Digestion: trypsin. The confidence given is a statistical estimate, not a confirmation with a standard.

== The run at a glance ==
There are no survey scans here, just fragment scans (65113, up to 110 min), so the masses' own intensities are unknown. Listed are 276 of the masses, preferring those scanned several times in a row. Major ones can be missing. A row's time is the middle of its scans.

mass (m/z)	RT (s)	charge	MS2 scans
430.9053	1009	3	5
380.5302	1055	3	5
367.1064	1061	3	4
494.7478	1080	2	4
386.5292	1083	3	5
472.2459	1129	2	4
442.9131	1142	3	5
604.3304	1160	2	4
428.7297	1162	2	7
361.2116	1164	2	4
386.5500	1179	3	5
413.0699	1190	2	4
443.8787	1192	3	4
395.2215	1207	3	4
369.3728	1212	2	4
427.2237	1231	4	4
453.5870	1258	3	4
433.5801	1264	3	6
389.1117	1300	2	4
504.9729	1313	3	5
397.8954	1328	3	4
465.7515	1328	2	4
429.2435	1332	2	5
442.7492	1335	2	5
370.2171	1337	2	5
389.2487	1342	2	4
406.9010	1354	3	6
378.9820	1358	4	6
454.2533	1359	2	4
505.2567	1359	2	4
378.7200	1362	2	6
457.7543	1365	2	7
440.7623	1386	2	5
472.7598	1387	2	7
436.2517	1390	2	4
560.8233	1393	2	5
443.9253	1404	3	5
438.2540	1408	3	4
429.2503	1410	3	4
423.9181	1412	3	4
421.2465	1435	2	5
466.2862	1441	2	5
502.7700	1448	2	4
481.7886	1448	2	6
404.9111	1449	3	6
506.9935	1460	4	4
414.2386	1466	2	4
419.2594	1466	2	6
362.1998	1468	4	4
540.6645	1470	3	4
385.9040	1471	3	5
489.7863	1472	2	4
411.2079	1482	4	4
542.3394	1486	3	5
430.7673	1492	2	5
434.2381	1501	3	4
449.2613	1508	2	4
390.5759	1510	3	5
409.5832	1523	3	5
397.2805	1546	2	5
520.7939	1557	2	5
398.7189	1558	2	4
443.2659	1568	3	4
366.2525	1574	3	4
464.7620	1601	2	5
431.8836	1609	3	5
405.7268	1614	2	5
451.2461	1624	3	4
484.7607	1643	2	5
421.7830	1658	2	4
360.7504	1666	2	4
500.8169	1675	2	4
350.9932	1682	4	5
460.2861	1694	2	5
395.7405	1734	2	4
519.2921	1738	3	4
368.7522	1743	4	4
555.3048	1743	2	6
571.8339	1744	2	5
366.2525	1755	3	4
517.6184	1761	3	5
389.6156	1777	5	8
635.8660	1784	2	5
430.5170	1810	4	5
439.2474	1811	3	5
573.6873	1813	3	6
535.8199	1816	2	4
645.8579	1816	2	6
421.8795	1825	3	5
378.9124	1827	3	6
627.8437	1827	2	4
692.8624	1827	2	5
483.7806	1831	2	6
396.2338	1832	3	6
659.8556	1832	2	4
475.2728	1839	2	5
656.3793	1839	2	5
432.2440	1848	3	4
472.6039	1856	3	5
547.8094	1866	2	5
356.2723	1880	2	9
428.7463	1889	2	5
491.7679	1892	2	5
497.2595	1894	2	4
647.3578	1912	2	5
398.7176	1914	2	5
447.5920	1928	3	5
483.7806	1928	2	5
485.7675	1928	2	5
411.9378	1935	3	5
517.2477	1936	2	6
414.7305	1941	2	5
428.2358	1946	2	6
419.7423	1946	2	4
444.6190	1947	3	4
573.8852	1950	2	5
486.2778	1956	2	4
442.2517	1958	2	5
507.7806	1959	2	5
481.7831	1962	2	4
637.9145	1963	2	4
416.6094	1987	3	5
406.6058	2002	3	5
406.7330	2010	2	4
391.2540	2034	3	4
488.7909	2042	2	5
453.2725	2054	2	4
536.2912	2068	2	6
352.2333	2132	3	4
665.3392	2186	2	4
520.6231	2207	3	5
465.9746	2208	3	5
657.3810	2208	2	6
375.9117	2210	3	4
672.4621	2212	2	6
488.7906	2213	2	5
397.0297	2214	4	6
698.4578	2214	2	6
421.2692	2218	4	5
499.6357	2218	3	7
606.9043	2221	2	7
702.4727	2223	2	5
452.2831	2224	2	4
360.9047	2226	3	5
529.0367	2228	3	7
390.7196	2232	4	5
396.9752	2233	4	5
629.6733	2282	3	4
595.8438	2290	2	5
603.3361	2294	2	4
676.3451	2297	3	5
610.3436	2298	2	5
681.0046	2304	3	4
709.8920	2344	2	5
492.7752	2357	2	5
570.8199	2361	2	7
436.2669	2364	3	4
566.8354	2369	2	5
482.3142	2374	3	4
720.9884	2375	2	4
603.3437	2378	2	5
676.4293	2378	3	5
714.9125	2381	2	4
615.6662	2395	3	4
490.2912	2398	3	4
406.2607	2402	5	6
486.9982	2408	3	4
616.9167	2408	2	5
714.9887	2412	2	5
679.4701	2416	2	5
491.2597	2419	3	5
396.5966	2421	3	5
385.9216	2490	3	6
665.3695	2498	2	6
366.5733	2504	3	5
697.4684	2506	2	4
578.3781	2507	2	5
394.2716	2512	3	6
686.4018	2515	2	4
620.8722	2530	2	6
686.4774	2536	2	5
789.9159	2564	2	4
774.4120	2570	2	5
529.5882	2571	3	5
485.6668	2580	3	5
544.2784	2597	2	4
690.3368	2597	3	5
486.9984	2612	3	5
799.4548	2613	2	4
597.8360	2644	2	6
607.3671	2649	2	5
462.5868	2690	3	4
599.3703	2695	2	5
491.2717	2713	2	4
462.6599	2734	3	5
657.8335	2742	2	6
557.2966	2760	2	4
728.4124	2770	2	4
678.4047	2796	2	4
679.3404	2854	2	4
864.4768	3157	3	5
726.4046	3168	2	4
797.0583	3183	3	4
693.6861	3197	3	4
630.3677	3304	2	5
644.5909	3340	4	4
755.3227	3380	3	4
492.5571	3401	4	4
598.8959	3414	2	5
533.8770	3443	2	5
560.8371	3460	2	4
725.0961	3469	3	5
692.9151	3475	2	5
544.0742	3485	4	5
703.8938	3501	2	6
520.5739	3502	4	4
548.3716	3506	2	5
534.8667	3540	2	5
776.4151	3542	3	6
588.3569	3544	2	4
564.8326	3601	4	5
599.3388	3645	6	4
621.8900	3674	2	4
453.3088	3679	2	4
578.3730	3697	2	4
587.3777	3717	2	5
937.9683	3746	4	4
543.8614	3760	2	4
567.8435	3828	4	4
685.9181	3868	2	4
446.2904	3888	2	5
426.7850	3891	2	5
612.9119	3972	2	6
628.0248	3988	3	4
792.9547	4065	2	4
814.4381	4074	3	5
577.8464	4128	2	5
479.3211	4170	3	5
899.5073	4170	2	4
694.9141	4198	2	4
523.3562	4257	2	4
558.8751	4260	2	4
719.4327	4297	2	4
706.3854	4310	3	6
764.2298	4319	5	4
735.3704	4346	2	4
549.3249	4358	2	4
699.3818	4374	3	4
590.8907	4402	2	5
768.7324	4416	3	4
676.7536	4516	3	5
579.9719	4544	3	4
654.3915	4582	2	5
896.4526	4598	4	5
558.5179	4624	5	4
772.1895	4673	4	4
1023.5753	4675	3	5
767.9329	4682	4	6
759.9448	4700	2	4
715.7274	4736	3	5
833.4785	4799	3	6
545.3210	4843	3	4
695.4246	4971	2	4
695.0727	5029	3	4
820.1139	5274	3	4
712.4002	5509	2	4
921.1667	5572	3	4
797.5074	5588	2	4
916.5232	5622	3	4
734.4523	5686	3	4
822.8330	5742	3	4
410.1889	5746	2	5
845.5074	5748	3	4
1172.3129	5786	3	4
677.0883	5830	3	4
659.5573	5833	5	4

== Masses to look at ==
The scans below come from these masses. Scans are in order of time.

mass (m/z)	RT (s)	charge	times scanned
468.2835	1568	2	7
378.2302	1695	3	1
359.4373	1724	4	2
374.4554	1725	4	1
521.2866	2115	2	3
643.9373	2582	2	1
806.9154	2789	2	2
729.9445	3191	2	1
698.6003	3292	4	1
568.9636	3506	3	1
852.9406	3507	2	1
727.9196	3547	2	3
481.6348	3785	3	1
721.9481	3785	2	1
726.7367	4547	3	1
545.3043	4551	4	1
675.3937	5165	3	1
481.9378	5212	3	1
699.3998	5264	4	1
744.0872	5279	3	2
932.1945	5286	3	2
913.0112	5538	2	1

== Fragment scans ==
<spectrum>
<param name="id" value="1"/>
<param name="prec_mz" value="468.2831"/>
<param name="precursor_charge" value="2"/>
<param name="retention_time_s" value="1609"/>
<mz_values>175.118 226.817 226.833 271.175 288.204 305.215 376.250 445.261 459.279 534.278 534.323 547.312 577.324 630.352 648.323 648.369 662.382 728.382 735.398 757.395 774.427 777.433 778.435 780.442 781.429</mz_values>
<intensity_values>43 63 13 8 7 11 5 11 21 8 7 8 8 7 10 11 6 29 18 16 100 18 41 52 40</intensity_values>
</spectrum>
Call: not identified

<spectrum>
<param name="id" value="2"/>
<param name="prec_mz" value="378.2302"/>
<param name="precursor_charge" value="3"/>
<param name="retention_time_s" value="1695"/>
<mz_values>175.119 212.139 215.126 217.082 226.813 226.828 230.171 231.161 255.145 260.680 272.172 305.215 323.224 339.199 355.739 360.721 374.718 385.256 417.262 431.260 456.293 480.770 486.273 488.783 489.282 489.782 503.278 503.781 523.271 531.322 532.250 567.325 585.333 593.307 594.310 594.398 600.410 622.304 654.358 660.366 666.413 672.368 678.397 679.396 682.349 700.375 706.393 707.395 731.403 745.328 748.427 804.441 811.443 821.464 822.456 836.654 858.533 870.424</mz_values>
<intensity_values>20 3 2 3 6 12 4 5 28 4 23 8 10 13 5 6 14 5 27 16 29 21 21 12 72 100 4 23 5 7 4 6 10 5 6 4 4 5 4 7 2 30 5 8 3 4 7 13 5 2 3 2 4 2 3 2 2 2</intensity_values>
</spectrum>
Call: [TMTpro]-RSQ[Deamidated]AIPR [0.98]
Fragment matches:
175.119: y1
231.161: b1 2+
255.145: y2-NH3
272.172: y2
305.215: tag ion
339.199: b3 2+
374.718: b4 2+
385.256: y3
431.260: b5 2+
456.293: y4
531.322: b2-NH3
585.333: y5
654.358: y6-H2O
660.366: b3-NH3
672.368: y6
731.403: b4-NH3
748.427: b4

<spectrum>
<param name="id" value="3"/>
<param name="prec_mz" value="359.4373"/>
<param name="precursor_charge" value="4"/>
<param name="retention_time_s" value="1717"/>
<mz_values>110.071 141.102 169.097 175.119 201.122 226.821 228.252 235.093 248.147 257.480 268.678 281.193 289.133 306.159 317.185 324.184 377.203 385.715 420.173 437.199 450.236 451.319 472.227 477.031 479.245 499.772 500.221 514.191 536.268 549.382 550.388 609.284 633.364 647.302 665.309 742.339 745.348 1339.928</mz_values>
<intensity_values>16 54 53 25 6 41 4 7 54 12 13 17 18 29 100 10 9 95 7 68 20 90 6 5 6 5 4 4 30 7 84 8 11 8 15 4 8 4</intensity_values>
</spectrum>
Call: [TMTpro]-RGN[Deamidated]HEVMMR [0.98]
Fragment matches:
110.071: H immonium
175.119: y1
257.480: b4 3+
289.133: y2-NH3
306.159: y2
317.185: b3 2+
385.715: b4 2+
420.173: y3-NH3
437.199: y3
450.236: b5 2+
499.772: b6 2+
536.268: y4
633.364: b3
647.302: y5-H2O
665.309: y5

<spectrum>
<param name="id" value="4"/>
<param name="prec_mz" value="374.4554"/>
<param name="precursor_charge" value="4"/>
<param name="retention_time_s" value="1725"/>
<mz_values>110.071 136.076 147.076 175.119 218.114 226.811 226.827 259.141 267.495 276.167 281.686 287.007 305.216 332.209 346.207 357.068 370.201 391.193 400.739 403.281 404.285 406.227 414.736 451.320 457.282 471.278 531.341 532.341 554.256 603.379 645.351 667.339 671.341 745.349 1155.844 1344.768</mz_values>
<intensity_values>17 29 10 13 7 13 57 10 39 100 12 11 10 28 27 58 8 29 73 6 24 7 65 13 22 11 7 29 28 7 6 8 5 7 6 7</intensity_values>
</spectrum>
Call: [TMTpro]-TREHLYDTR [0.99]
Fragment matches:
110.071: H immonium
136.076: Y immonium
175.119: y1
259.141: y2-NH3
276.167: y2
281.686: b2 2+
305.216: tag ion
346.207: b3 2+
370.201: p-NH3 4+
391.193: y3
406.227: b4-NH3 2+
414.736: b4 2+
471.278: b5 2+
554.256: y4
667.339: y5

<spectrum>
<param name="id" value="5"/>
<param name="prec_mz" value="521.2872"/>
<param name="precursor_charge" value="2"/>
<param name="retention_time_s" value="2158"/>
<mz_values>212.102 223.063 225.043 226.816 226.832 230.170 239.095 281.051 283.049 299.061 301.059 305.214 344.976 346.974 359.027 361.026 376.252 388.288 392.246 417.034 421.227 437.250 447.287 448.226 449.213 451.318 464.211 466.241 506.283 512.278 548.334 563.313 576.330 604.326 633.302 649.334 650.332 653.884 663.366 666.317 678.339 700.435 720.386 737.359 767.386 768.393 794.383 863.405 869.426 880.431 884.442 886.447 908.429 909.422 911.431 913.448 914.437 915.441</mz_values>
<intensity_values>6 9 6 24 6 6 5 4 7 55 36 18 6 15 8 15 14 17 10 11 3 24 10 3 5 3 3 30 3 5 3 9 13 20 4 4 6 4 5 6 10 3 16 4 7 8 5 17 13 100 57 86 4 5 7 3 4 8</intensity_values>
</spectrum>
Call: [TMTpro]-AAESGFR [0.90]
Fragment matches:
305.214: tag ion
376.252: b1
447.287: b2
448.226: y4-H2O
449.213: y4-NH3
466.241: y4
512.278: p-H2O 2+
548.334: a3
576.330: b3
663.366: b4
666.317: y6
720.386: b5

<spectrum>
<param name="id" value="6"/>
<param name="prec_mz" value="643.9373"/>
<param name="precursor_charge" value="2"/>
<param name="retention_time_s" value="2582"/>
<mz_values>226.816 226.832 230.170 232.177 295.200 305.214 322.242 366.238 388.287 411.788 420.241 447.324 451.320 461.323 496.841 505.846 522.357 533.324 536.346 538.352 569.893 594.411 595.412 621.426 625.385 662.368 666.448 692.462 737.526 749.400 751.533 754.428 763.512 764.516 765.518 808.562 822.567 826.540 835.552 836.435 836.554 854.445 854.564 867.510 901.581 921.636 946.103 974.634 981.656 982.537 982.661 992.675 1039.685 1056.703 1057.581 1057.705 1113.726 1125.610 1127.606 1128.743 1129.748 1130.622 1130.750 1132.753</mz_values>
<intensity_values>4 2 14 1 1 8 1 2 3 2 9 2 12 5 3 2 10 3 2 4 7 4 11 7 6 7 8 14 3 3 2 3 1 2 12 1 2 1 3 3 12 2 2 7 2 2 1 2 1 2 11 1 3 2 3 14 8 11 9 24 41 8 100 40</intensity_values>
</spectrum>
Call: no peptide assigned

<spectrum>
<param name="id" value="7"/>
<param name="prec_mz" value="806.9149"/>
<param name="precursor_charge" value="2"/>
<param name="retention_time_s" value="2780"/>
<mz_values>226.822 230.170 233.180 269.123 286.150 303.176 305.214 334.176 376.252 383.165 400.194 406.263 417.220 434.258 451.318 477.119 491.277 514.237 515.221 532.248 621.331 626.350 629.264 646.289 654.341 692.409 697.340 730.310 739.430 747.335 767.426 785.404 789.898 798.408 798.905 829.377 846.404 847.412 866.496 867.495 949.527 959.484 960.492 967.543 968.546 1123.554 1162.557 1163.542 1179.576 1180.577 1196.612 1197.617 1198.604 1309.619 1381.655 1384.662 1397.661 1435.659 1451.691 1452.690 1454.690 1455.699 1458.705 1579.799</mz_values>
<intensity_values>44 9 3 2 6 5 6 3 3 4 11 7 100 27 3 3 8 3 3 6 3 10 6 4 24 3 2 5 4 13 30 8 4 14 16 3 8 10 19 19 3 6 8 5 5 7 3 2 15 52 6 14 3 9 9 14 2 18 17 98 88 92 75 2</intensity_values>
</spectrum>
Call: [TMTpro]-EGYLVTNDNQR [0.99]
Fragment matches:
286.150: y2-NH3
303.176: y2
305.214: tag ion
334.176: int. GYL
400.194: y3-NH3
406.263: a1
417.220: y3
434.258: b1
491.277: b2
514.237: y4-H2O
515.221: y4-NH3
532.248: y4
626.350: a3
629.264: y5-NH3
646.289: y5
654.341: b3
730.310: y6-NH3
739.430: a4
747.335: y6
767.426: b4
798.408: p-NH3 2+
798.905: p-NH3 2+ iso1
829.377: y7-NH3
846.404: y7
866.496: b5
867.495: b5 iso1
949.527: b6-H2O
959.484: y8
967.543: b6
968.546: b6 iso1
1162.557: y10-NH3
1179.576: y10
1196.612: b8

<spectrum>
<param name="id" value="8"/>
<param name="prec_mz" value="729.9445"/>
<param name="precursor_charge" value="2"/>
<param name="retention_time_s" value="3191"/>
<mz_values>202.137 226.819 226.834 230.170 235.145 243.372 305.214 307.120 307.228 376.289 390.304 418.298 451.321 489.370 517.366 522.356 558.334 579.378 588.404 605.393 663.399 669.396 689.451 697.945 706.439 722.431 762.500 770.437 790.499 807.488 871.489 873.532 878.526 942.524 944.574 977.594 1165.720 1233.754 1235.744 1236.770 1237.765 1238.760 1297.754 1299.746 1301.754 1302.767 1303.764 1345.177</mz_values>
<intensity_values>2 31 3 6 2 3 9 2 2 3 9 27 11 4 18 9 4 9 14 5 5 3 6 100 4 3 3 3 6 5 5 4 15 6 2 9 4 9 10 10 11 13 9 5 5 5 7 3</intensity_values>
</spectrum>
Call: [TMTpro]-LVATTM[Oxidation]AK[TMTpro] [0.99]
Fragment matches:
305.214: tag ion
390.304: a1
418.298: b1
451.321: y1
489.370: a2
517.366: b2
522.356: y2
588.404: b3
605.393: y3-CH4SO
669.396: y3
689.451: b4
697.945: p-CH4SO 2+
706.439: y4-CH4SO
762.500: a5
770.437: y4
790.499: b5
807.488: y5-CH4SO
871.489: y5
873.532: b6-CH4SO
878.526: y6-CH4SO
942.524: y6
944.574: b7-CH4SO
977.594: y7-CH4SO

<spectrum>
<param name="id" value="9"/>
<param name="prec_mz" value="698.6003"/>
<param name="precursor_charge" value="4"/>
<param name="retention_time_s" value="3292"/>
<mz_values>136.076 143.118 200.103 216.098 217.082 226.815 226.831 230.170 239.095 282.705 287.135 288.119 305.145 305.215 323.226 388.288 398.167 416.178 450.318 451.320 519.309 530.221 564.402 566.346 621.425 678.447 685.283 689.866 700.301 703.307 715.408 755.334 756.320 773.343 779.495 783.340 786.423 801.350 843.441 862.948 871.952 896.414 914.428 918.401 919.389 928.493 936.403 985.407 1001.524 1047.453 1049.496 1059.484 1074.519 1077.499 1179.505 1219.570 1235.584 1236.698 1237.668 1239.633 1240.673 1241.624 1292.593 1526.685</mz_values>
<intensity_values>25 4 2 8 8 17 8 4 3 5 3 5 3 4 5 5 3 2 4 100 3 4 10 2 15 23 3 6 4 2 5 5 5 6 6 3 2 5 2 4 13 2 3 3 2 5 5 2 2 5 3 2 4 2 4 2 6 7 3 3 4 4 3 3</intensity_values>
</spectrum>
Call: TDAQNTAAYIGNGDRAETYTGGLK[TMTpro] [0.99]
Fragment matches:
136.076: Y immonium
200.103: int. AQ
216.098: int. NT
217.082: b2
282.705: y2 2+
287.135: int. NTA
288.119: b3
305.215: tag ion
398.167: b4-H2O
416.178: b4
451.320: y1
530.221: b5
564.402: y2
621.425: y3
678.447: y4
685.283: b7-NH3
755.334: b8-H2O
756.320: b8-NH3
773.343: b8
779.495: y5
786.423: y12 2+
843.441: y13 2+
862.948: y14-H2O 2+
871.952: y14 2+
918.401: b9-H2O
928.493: y15 2+
936.403: b9
1001.524: y16-NH3 2+
1049.496: b10

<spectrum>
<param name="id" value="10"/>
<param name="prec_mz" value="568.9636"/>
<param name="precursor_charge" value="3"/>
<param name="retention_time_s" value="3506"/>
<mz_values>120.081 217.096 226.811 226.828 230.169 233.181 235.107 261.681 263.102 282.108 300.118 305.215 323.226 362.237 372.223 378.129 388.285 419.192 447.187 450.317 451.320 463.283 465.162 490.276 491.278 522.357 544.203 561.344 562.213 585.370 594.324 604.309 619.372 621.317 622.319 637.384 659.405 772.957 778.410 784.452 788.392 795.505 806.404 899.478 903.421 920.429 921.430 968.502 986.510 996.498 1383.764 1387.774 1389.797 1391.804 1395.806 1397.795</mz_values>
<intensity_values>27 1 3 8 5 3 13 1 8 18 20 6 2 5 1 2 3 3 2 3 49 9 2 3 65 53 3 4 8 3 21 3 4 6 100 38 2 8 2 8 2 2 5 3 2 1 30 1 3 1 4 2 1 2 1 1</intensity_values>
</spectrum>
Call: [TMTpro]-GEMPSDFDAK[TMTpro] [0.99]
Fragment matches:
120.081: F immonium
235.107: int. DF-CO
261.681: y2 2+
263.102: int. DF
282.108: int. PSD-H2O
300.118: int. PSD
305.215: tag ion
362.237: b1
378.129: int. DFD
447.187: int. PSDF
451.320: y1
463.283: a2
465.162: int. SDFD
491.278: b2
522.357: y2
562.213: int. PSDFD
594.324: a3
604.309: b3-H2O
619.372: y3-H2O
622.319: b3
637.384: y3
778.410: a5
784.452: y4
788.392: b5-H2O
806.404: b5
899.478: y5
903.421: b6-H2O
921.430: b6
968.502: y6-H2O
986.510: y6

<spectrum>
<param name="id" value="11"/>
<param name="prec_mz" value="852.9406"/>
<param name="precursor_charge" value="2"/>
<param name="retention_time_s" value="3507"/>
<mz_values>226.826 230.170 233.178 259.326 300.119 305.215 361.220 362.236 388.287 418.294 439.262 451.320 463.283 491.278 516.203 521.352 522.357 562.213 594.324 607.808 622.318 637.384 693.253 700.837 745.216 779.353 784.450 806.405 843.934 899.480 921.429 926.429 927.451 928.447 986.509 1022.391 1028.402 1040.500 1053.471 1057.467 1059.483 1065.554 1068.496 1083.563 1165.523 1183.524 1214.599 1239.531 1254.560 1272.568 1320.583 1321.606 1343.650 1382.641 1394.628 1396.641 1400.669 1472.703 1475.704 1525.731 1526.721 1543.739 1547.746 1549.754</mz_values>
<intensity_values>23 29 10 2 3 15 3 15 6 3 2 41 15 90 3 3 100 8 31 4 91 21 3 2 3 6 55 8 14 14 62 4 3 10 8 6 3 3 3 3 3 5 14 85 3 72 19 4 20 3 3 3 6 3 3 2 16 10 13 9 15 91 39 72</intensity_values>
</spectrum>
The same neutral mass as scan 10, in a different charge state and at about the same time. Shared peaks include scan 10's b5, b6, y1, y2, y3, y4, y5 and y6.
Call: [TMTpro]-GEMPSDFDAK[TMTpro] [0.99]
Fragment matches:
300.119: int. PSD
305.215: tag ion
362.236: b1
451.320: y1
463.283: a2
491.278: b2
522.357: y2
562.213: int. PSDFD
594.324: a3
607.808: y8 2+
622.318: b3
637.384: y3
784.450: y4
806.405: b5
843.934: p-H2O 2+
899.480: y5
921.429: b6
986.509: y6
1040.500: a7
1065.554: y7-H2O
1068.496: b7
1083.563: y7
1165.523: b8-H2O
1183.524: b8
1214.599: y8
1254.560: b9
1343.650: y9

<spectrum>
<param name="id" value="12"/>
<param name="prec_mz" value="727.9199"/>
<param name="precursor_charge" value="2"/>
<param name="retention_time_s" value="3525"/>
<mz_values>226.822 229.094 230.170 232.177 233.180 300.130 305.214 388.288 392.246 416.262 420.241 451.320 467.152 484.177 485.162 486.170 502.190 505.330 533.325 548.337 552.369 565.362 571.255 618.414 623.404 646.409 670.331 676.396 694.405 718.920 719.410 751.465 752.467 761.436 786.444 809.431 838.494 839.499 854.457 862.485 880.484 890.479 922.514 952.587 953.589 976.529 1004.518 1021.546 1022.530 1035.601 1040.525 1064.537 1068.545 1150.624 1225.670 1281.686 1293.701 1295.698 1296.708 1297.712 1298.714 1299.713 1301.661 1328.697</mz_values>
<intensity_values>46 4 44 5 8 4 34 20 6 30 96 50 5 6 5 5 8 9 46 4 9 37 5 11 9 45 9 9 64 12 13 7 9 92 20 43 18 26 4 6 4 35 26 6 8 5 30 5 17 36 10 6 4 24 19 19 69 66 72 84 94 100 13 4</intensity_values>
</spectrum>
Call: [TMTpro]-DLLDENK[TMTpro] [0.99]
Fragment matches:
305.214: tag ion
392.246: a1
420.241: b1
451.320: y1
505.330: a2
533.325: b2
548.337: y2-NH3
565.362: y2
618.414: a3
646.409: b3
676.396: y3-H2O
694.405: y3
718.920: p-H2O 2+
719.410: p-NH3 2+
761.436: b4
809.431: y4
862.485: a5
890.479: b5
922.514: y5
976.529: a6
1004.518: b6
1035.601: y6
Likely also present: [TMTpro]-SYDIAADIQR/2 at m/z 728.39, with y3 416.262, y7 786.444, b5 854.457, b7 1040.525, y9 1064.537

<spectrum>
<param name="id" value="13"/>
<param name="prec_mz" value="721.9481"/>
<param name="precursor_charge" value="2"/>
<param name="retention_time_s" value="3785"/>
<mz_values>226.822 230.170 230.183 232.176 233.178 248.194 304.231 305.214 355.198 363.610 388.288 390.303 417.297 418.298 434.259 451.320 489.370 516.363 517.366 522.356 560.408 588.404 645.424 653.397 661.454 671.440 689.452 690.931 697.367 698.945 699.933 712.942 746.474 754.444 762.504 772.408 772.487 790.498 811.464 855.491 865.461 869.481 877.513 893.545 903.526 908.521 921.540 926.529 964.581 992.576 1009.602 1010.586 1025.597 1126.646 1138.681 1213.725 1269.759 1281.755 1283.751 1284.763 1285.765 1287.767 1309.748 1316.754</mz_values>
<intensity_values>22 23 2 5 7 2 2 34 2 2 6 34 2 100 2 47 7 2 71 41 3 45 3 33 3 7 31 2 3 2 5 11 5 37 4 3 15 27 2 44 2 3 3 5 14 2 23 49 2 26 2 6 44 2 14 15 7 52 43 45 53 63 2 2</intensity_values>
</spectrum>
Relative to scan 8, this peptide measures about 15.99 Da lighter. The peaks in common include scan 8's b1, b2, b3, b4, b5, y1 and y2. Shifted by that mass: that scan's y3 to 653.397, y4 to 754.444, y5 to 855.491, y6 to 926.529.
Call: [TMTpro]-LVATTMAK[TMTpro] [0.99]
Fragment matches:
305.214: tag ion
390.303: a1
418.298: b1
451.320: y1
489.370: a2
517.366: b2
522.356: y2
560.408: a3
588.404: b3
653.397: y3
661.454: a4
671.440: b4-H2O
689.452: b4
712.942: p-H2O 2+
754.444: y4
762.504: a5
772.487: b5-H2O
790.498: b5
855.491: y5
893.545: a6
903.526: b6-H2O
908.521: y6-H2O
921.540: b6
926.529: y6
964.581: a7
992.576: b7
1025.597: y7

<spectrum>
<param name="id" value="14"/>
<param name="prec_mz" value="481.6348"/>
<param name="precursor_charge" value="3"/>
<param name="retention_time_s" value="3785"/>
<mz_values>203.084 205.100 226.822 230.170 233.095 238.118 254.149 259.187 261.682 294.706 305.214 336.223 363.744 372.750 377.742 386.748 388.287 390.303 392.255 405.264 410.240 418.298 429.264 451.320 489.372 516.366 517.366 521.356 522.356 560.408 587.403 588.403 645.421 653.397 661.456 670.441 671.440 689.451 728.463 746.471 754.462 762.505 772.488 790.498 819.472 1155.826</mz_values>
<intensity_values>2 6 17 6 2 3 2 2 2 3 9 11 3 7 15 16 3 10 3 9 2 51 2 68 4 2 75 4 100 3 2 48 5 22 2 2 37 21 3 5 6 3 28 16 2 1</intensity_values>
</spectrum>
Same neutral mass as scan 13, at another charge and at about the same time. Recurring here: scan 13's b1, b2, b3, b4, b5, y1, y2 and y3.
Call: [TMTpro]-LVATTMAK[TMTpro] [0.99]
Fragment matches:
203.084: int. MA
205.100: int. TM-CO
233.095: int. TM
261.682: y2 2+
305.214: tag ion
390.303: a1
418.298: b1
451.320: y1
489.372: a2
517.366: b2
522.356: y2
560.408: a3
588.403: b3
653.397: y3
661.456: a4
671.440: b4-H2O
689.451: b4
762.505: a5
772.488: b5-H2O
790.498: b5

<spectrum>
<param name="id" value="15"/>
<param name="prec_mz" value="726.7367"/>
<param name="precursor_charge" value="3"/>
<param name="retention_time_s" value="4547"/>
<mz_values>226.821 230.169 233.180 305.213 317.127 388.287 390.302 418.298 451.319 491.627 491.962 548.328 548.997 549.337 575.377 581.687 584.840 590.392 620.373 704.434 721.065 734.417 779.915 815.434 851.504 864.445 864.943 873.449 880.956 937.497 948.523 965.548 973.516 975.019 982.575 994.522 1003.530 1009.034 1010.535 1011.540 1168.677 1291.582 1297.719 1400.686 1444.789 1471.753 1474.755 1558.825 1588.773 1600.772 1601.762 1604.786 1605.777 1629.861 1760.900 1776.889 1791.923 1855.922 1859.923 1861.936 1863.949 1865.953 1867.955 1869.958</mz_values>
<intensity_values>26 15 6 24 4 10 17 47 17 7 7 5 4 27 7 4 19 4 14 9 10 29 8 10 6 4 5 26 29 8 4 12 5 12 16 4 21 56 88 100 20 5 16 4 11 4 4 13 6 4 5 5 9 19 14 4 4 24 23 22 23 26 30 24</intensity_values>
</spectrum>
Call: [TMTpro]-LMANFESVNFNRK[TMTpro] [0.99]
Fragment matches:
305.213: tag ion
317.127: int. MAN
390.302: a1
418.298: b1
451.319: y1
549.337: b2
584.840: y7 2+
590.392: y2-NH3
620.373: b3
704.434: y3-NH3
721.065: p-NH3 3+
734.417: b4
779.915: y10 2+
815.434: y11 2+
851.504: y4-NH3
864.445: b12 2+
864.943: b12 2+ iso1
880.956: y12 2+
965.548: y5-NH3
982.575: y5
1010.535: b6
1011.540: b6 iso1
1168.677: y7
1297.719: y8
1444.789: y9
1558.825: y10
1629.861: y11
1760.900: y12

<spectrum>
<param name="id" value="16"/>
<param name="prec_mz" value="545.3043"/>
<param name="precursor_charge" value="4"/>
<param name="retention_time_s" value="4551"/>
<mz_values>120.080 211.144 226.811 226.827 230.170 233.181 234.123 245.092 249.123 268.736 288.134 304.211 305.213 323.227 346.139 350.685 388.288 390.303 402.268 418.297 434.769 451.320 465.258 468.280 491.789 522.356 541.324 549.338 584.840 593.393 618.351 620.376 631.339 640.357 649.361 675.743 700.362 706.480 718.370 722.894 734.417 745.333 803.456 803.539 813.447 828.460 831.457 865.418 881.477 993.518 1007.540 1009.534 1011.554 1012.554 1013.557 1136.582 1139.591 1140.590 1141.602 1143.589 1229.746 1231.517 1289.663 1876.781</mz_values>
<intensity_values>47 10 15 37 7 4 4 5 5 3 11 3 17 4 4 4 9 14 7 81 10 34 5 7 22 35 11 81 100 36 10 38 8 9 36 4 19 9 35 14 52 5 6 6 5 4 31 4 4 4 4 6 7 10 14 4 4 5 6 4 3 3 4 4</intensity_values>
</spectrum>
The same neutral mass as scan 15, at another charge and at about the same time. Recurring here: scan 15's b1, b2, b3, b4, y1 and y7 2+.
Call: [TMTpro]-LMANFESVNFNRK[TMTpro] [0.99]
Fragment matches:
120.080: F immonium
304.211: y2 2+
305.213: tag ion
390.303: a1
418.297: b1
434.769: y4 2+
451.320: y1
491.789: y5 2+
541.324: y6 2+
549.338: b2
584.840: y7 2+
620.376: b3
640.357: y8-H2O 2+
649.361: y8 2+
722.894: y9 2+
734.417: b4
881.477: b5

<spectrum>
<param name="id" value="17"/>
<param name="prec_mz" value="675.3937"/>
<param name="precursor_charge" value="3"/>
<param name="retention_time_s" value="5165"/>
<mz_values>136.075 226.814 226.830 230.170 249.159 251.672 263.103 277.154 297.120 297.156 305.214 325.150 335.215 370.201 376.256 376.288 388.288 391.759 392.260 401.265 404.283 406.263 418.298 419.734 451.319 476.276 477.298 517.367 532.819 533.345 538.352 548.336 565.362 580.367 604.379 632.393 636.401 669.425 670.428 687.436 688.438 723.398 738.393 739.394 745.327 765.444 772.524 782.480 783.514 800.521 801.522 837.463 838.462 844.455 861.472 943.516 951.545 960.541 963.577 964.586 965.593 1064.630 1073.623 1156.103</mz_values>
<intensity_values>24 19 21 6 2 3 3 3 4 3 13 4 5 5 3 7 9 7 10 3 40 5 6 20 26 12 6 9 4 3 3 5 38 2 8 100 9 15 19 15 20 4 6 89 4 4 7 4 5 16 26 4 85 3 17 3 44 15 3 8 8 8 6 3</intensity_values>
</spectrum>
Call: [TMTpro]-TAFDVILVD[Dehydrated]AGANK[TMTpro] [0.85]; alternatively other [0.15]
Fragment matches:
263.103: int. FD
297.120: int. D[Dehydrated]AGA
305.214: tag ion
325.150: int. VD[Dehydrated]AG
406.263: b1
451.319: y1
477.298: b2
548.336: y2-NH3
565.362: y2
636.401: y3
739.394: b4
838.462: b5
844.455: y6-NH3
861.472: y6
943.516: y7-NH3
951.545: b6
960.541: y7
1064.630: b7
1073.623: y8

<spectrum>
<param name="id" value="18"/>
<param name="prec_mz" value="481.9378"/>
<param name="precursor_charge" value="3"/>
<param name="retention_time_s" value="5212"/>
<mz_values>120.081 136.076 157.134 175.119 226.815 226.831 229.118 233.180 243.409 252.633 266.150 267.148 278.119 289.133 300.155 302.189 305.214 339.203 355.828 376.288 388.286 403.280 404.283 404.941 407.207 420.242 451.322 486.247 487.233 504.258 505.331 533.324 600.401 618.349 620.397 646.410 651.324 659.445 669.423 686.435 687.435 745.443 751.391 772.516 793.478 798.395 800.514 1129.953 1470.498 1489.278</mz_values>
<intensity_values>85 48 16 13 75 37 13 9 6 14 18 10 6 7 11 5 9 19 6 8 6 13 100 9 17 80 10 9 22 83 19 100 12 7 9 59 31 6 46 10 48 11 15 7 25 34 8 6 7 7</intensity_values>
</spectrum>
Call: [TMTpro]-DIIFFPTMR [0.99]
Fragment matches:
120.081: F immonium
175.119: y1
252.633: y4 2+
289.133: y2-NH3
305.214: tag ion
407.207: y3
420.242: b1
486.247: y4-H2O
487.233: y4-NH3
504.258: y4
505.331: a2
533.324: b2
646.410: b3
651.324: y5
793.478: b4
798.395: y6

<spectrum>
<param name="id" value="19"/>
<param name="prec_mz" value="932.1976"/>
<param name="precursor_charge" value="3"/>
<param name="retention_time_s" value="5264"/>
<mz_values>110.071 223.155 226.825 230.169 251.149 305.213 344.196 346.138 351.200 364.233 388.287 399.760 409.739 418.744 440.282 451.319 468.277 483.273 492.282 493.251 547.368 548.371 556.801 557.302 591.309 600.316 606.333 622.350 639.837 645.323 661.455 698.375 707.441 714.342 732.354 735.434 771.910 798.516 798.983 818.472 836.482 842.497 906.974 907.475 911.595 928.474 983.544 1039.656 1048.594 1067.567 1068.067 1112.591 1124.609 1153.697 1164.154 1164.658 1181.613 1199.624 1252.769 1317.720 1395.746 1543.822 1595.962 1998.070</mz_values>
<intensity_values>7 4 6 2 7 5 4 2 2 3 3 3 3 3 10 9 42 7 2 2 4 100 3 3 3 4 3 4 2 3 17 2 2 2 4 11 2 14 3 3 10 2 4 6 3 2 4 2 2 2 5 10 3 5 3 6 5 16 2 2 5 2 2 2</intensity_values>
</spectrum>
Call: [TMTpro]-YPGLTFESPVFVNGAIHLPK[TMTpro] [0.99]
Fragment matches:
110.071: H immonium
223.155: int. IH-CO
251.149: int. IH
305.213: tag ion
344.196: int. PVF
364.233: int. IHL
399.760: y4 2+
440.282: a1
451.319: y1
468.277: b1
548.371: y2
622.350: b3
645.323: int. PGLTFE
661.455: y3
707.441: a4
735.434: b4
798.516: y4
818.472: b5-H2O
836.482: b5
911.595: y5
983.544: b6
1039.656: y7
1067.567: b17 2+
1068.067: b17 2+ iso1
1112.591: b7
1153.697: y8
1164.154: y19 2+
1164.658: y19 2+ iso1
1181.613: b8-H2O
1199.624: b8
1252.769: y9
1395.746: b10
1595.962: y12

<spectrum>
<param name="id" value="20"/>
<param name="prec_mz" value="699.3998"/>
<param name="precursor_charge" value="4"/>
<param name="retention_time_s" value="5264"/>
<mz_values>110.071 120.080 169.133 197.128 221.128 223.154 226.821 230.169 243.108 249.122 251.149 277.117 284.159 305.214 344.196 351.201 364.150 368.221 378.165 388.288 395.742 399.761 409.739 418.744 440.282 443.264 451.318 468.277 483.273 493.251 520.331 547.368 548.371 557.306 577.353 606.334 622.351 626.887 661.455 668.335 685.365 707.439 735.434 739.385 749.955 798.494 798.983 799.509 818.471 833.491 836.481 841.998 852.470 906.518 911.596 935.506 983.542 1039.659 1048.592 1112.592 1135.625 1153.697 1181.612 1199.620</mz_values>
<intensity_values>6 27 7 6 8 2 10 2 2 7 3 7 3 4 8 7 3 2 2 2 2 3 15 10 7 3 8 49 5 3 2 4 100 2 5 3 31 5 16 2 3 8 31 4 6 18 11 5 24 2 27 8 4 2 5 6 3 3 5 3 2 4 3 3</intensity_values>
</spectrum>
Same neutral mass as scan 19, at another charge and at about the same time. Recurring here: scan 19's b8, y1, y2, y3, y4 2+, y5, y7 and y8.
Call: [TMTpro]-YPGLTFESPVFVNGAIHLPK[TMTpro] [0.99]
Fragment matches:
110.071: H immonium
120.080: F immonium
169.133: int. PV-CO
197.128: int. PV
221.128: int. TF-CO
223.154: int. IH-CO
243.108: int. NGA
249.122: int. TF
251.149: int. IH
277.117: int. FE
284.159: int. SPV
305.214: tag ion
344.196: int. PVF
364.150: int. FES
378.165: int. TFE
399.761: y4 2+
440.282: a1
443.264: int. PVFV
451.318: y1
468.277: b1
520.331: y7 2+
548.371: y2
557.306: int. PVFVN
577.353: y8 2+
622.351: b3
626.887: y9 2+
661.455: y3
707.439: a4
735.434: b4
749.955: y11 2+
818.471: b5-H2O
833.491: y13-NH3 2+
836.481: b5
841.998: y13 2+
906.518: y14 2+
911.596: y5
983.542: b6
1039.659: y7
1112.592: b7
1153.697: y8
1181.612: b8-H2O
1199.620: b8

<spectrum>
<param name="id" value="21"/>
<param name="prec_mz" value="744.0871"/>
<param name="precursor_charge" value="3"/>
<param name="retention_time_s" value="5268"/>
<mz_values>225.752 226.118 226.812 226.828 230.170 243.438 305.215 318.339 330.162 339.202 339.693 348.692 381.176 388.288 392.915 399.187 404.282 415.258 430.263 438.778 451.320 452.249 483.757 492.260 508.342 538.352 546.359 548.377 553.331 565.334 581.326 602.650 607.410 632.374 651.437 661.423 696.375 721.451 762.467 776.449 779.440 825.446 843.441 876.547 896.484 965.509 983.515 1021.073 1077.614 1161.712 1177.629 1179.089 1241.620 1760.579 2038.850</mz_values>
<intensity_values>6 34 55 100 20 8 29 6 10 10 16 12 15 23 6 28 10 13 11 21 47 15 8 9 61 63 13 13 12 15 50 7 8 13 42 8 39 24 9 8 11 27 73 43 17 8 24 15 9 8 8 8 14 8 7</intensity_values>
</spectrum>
Call: [TMTpro]-M[Oxidation]LMFPVSDLPQLSK[TMTpro] [0.99]
Fragment matches:
305.215: tag ion
339.202: int. LPQ
399.187: int. PVSD
430.263: y5-NH3 2+
438.778: y5 2+
451.320: y1
452.249: b1
538.352: y2
565.334: b2
632.374: b3-CH4SO
651.437: y3
696.375: b3
762.467: y4-NH3
779.440: b4-CH4SO
843.441: b4
876.547: y5
1177.629: b8-CH4SO
1241.620: b8

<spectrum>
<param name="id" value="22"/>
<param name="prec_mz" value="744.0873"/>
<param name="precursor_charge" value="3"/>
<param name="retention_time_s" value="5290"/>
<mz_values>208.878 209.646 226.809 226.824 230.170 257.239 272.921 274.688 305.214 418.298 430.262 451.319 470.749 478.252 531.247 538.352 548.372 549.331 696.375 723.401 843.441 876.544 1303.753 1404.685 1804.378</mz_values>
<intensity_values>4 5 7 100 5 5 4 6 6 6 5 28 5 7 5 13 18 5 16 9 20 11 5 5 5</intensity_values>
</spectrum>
Same precursor as scan 21 and at about the same time. A modification may sit on another residue here, which would move the fragments between the two sites. Shared peaks include that scan's b3, b4, y1, y2 and y5.
Call: [TMTpro]-MLM[Oxidation]FPVSDLPQLSK[TMTpro] [0.70]; alternatively [TMTpro]-M[Oxidation]LMFPVSDLPQLSK[TMTpro] [0.20]
The peaks do not settle the modification site.
Fragment matches for the leading candidate:
305.214: tag ion
430.262: y5-NH3 2+
451.319: y1
538.352: y2
549.331: b2
696.375: b3
843.441: b4
876.544: y5

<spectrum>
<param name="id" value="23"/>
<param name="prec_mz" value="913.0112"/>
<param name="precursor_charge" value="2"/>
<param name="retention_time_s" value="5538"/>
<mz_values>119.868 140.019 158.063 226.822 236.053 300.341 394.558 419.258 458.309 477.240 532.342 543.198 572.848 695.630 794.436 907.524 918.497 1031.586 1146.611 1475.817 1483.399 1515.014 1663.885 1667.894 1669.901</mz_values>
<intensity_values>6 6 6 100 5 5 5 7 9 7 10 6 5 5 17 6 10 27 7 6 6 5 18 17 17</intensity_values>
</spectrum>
Call: [TMTpro]-NIFDLPFSEGLIR [0.99]
Fragment matches:
419.258: b1
458.309: y4
532.342: b2
794.436: b4
907.524: b5
918.497: y8
1031.586: y9
1146.611: y10

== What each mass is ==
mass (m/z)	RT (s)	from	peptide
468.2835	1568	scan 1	unknown
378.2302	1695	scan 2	[TMTpro]-RSQ[Deamidated]AIPR
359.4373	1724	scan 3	[TMTpro]-RGN[Deamidated]HEVMMR
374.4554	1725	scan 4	[TMTpro]-TREHLYDTR
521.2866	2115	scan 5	[TMTpro]-AAESGFR
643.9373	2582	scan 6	unknown
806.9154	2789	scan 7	[TMTpro]-EGYLVTNDNQR
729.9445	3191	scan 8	[TMTpro]-LVATTM[Oxidation]AK[TMTpro]
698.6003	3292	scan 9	TDAQNTAAYIGNGDRAETYTGGLK[TMTpro]
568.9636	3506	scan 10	[TMTpro]-GEMPSDFDAK[TMTpro]
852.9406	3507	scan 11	[TMTpro]-GEMPSDFDAK[TMTpro]
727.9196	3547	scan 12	[TMTpro]-DLLDENK[TMTpro]
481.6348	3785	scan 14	[TMTpro]-LVATTMAK[TMTpro]
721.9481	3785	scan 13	[TMTpro]-LVATTMAK[TMTpro]
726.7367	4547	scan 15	[TMTpro]-LMANFESVNFNRK[TMTpro]
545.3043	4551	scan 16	[TMTpro]-LMANFESVNFNRK[TMTpro]
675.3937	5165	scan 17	[TMTpro]-TAFDVILVD[Dehydrated]AGANK[TMTpro]
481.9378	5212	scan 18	[TMTpro]-DIIFFPTMR
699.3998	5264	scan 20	[TMTpro]-YPGLTFESPVFVNGAIHLPK[TMTpro]
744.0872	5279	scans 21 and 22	[TMTpro]-M[Oxidation]LMFPVSDLPQLSK[TMTpro]
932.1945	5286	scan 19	[TMTpro]-YPGLTFESPVFVNGAIHLPK[TMTpro]
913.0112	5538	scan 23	[TMTpro]-NIFDLPFSEGLIR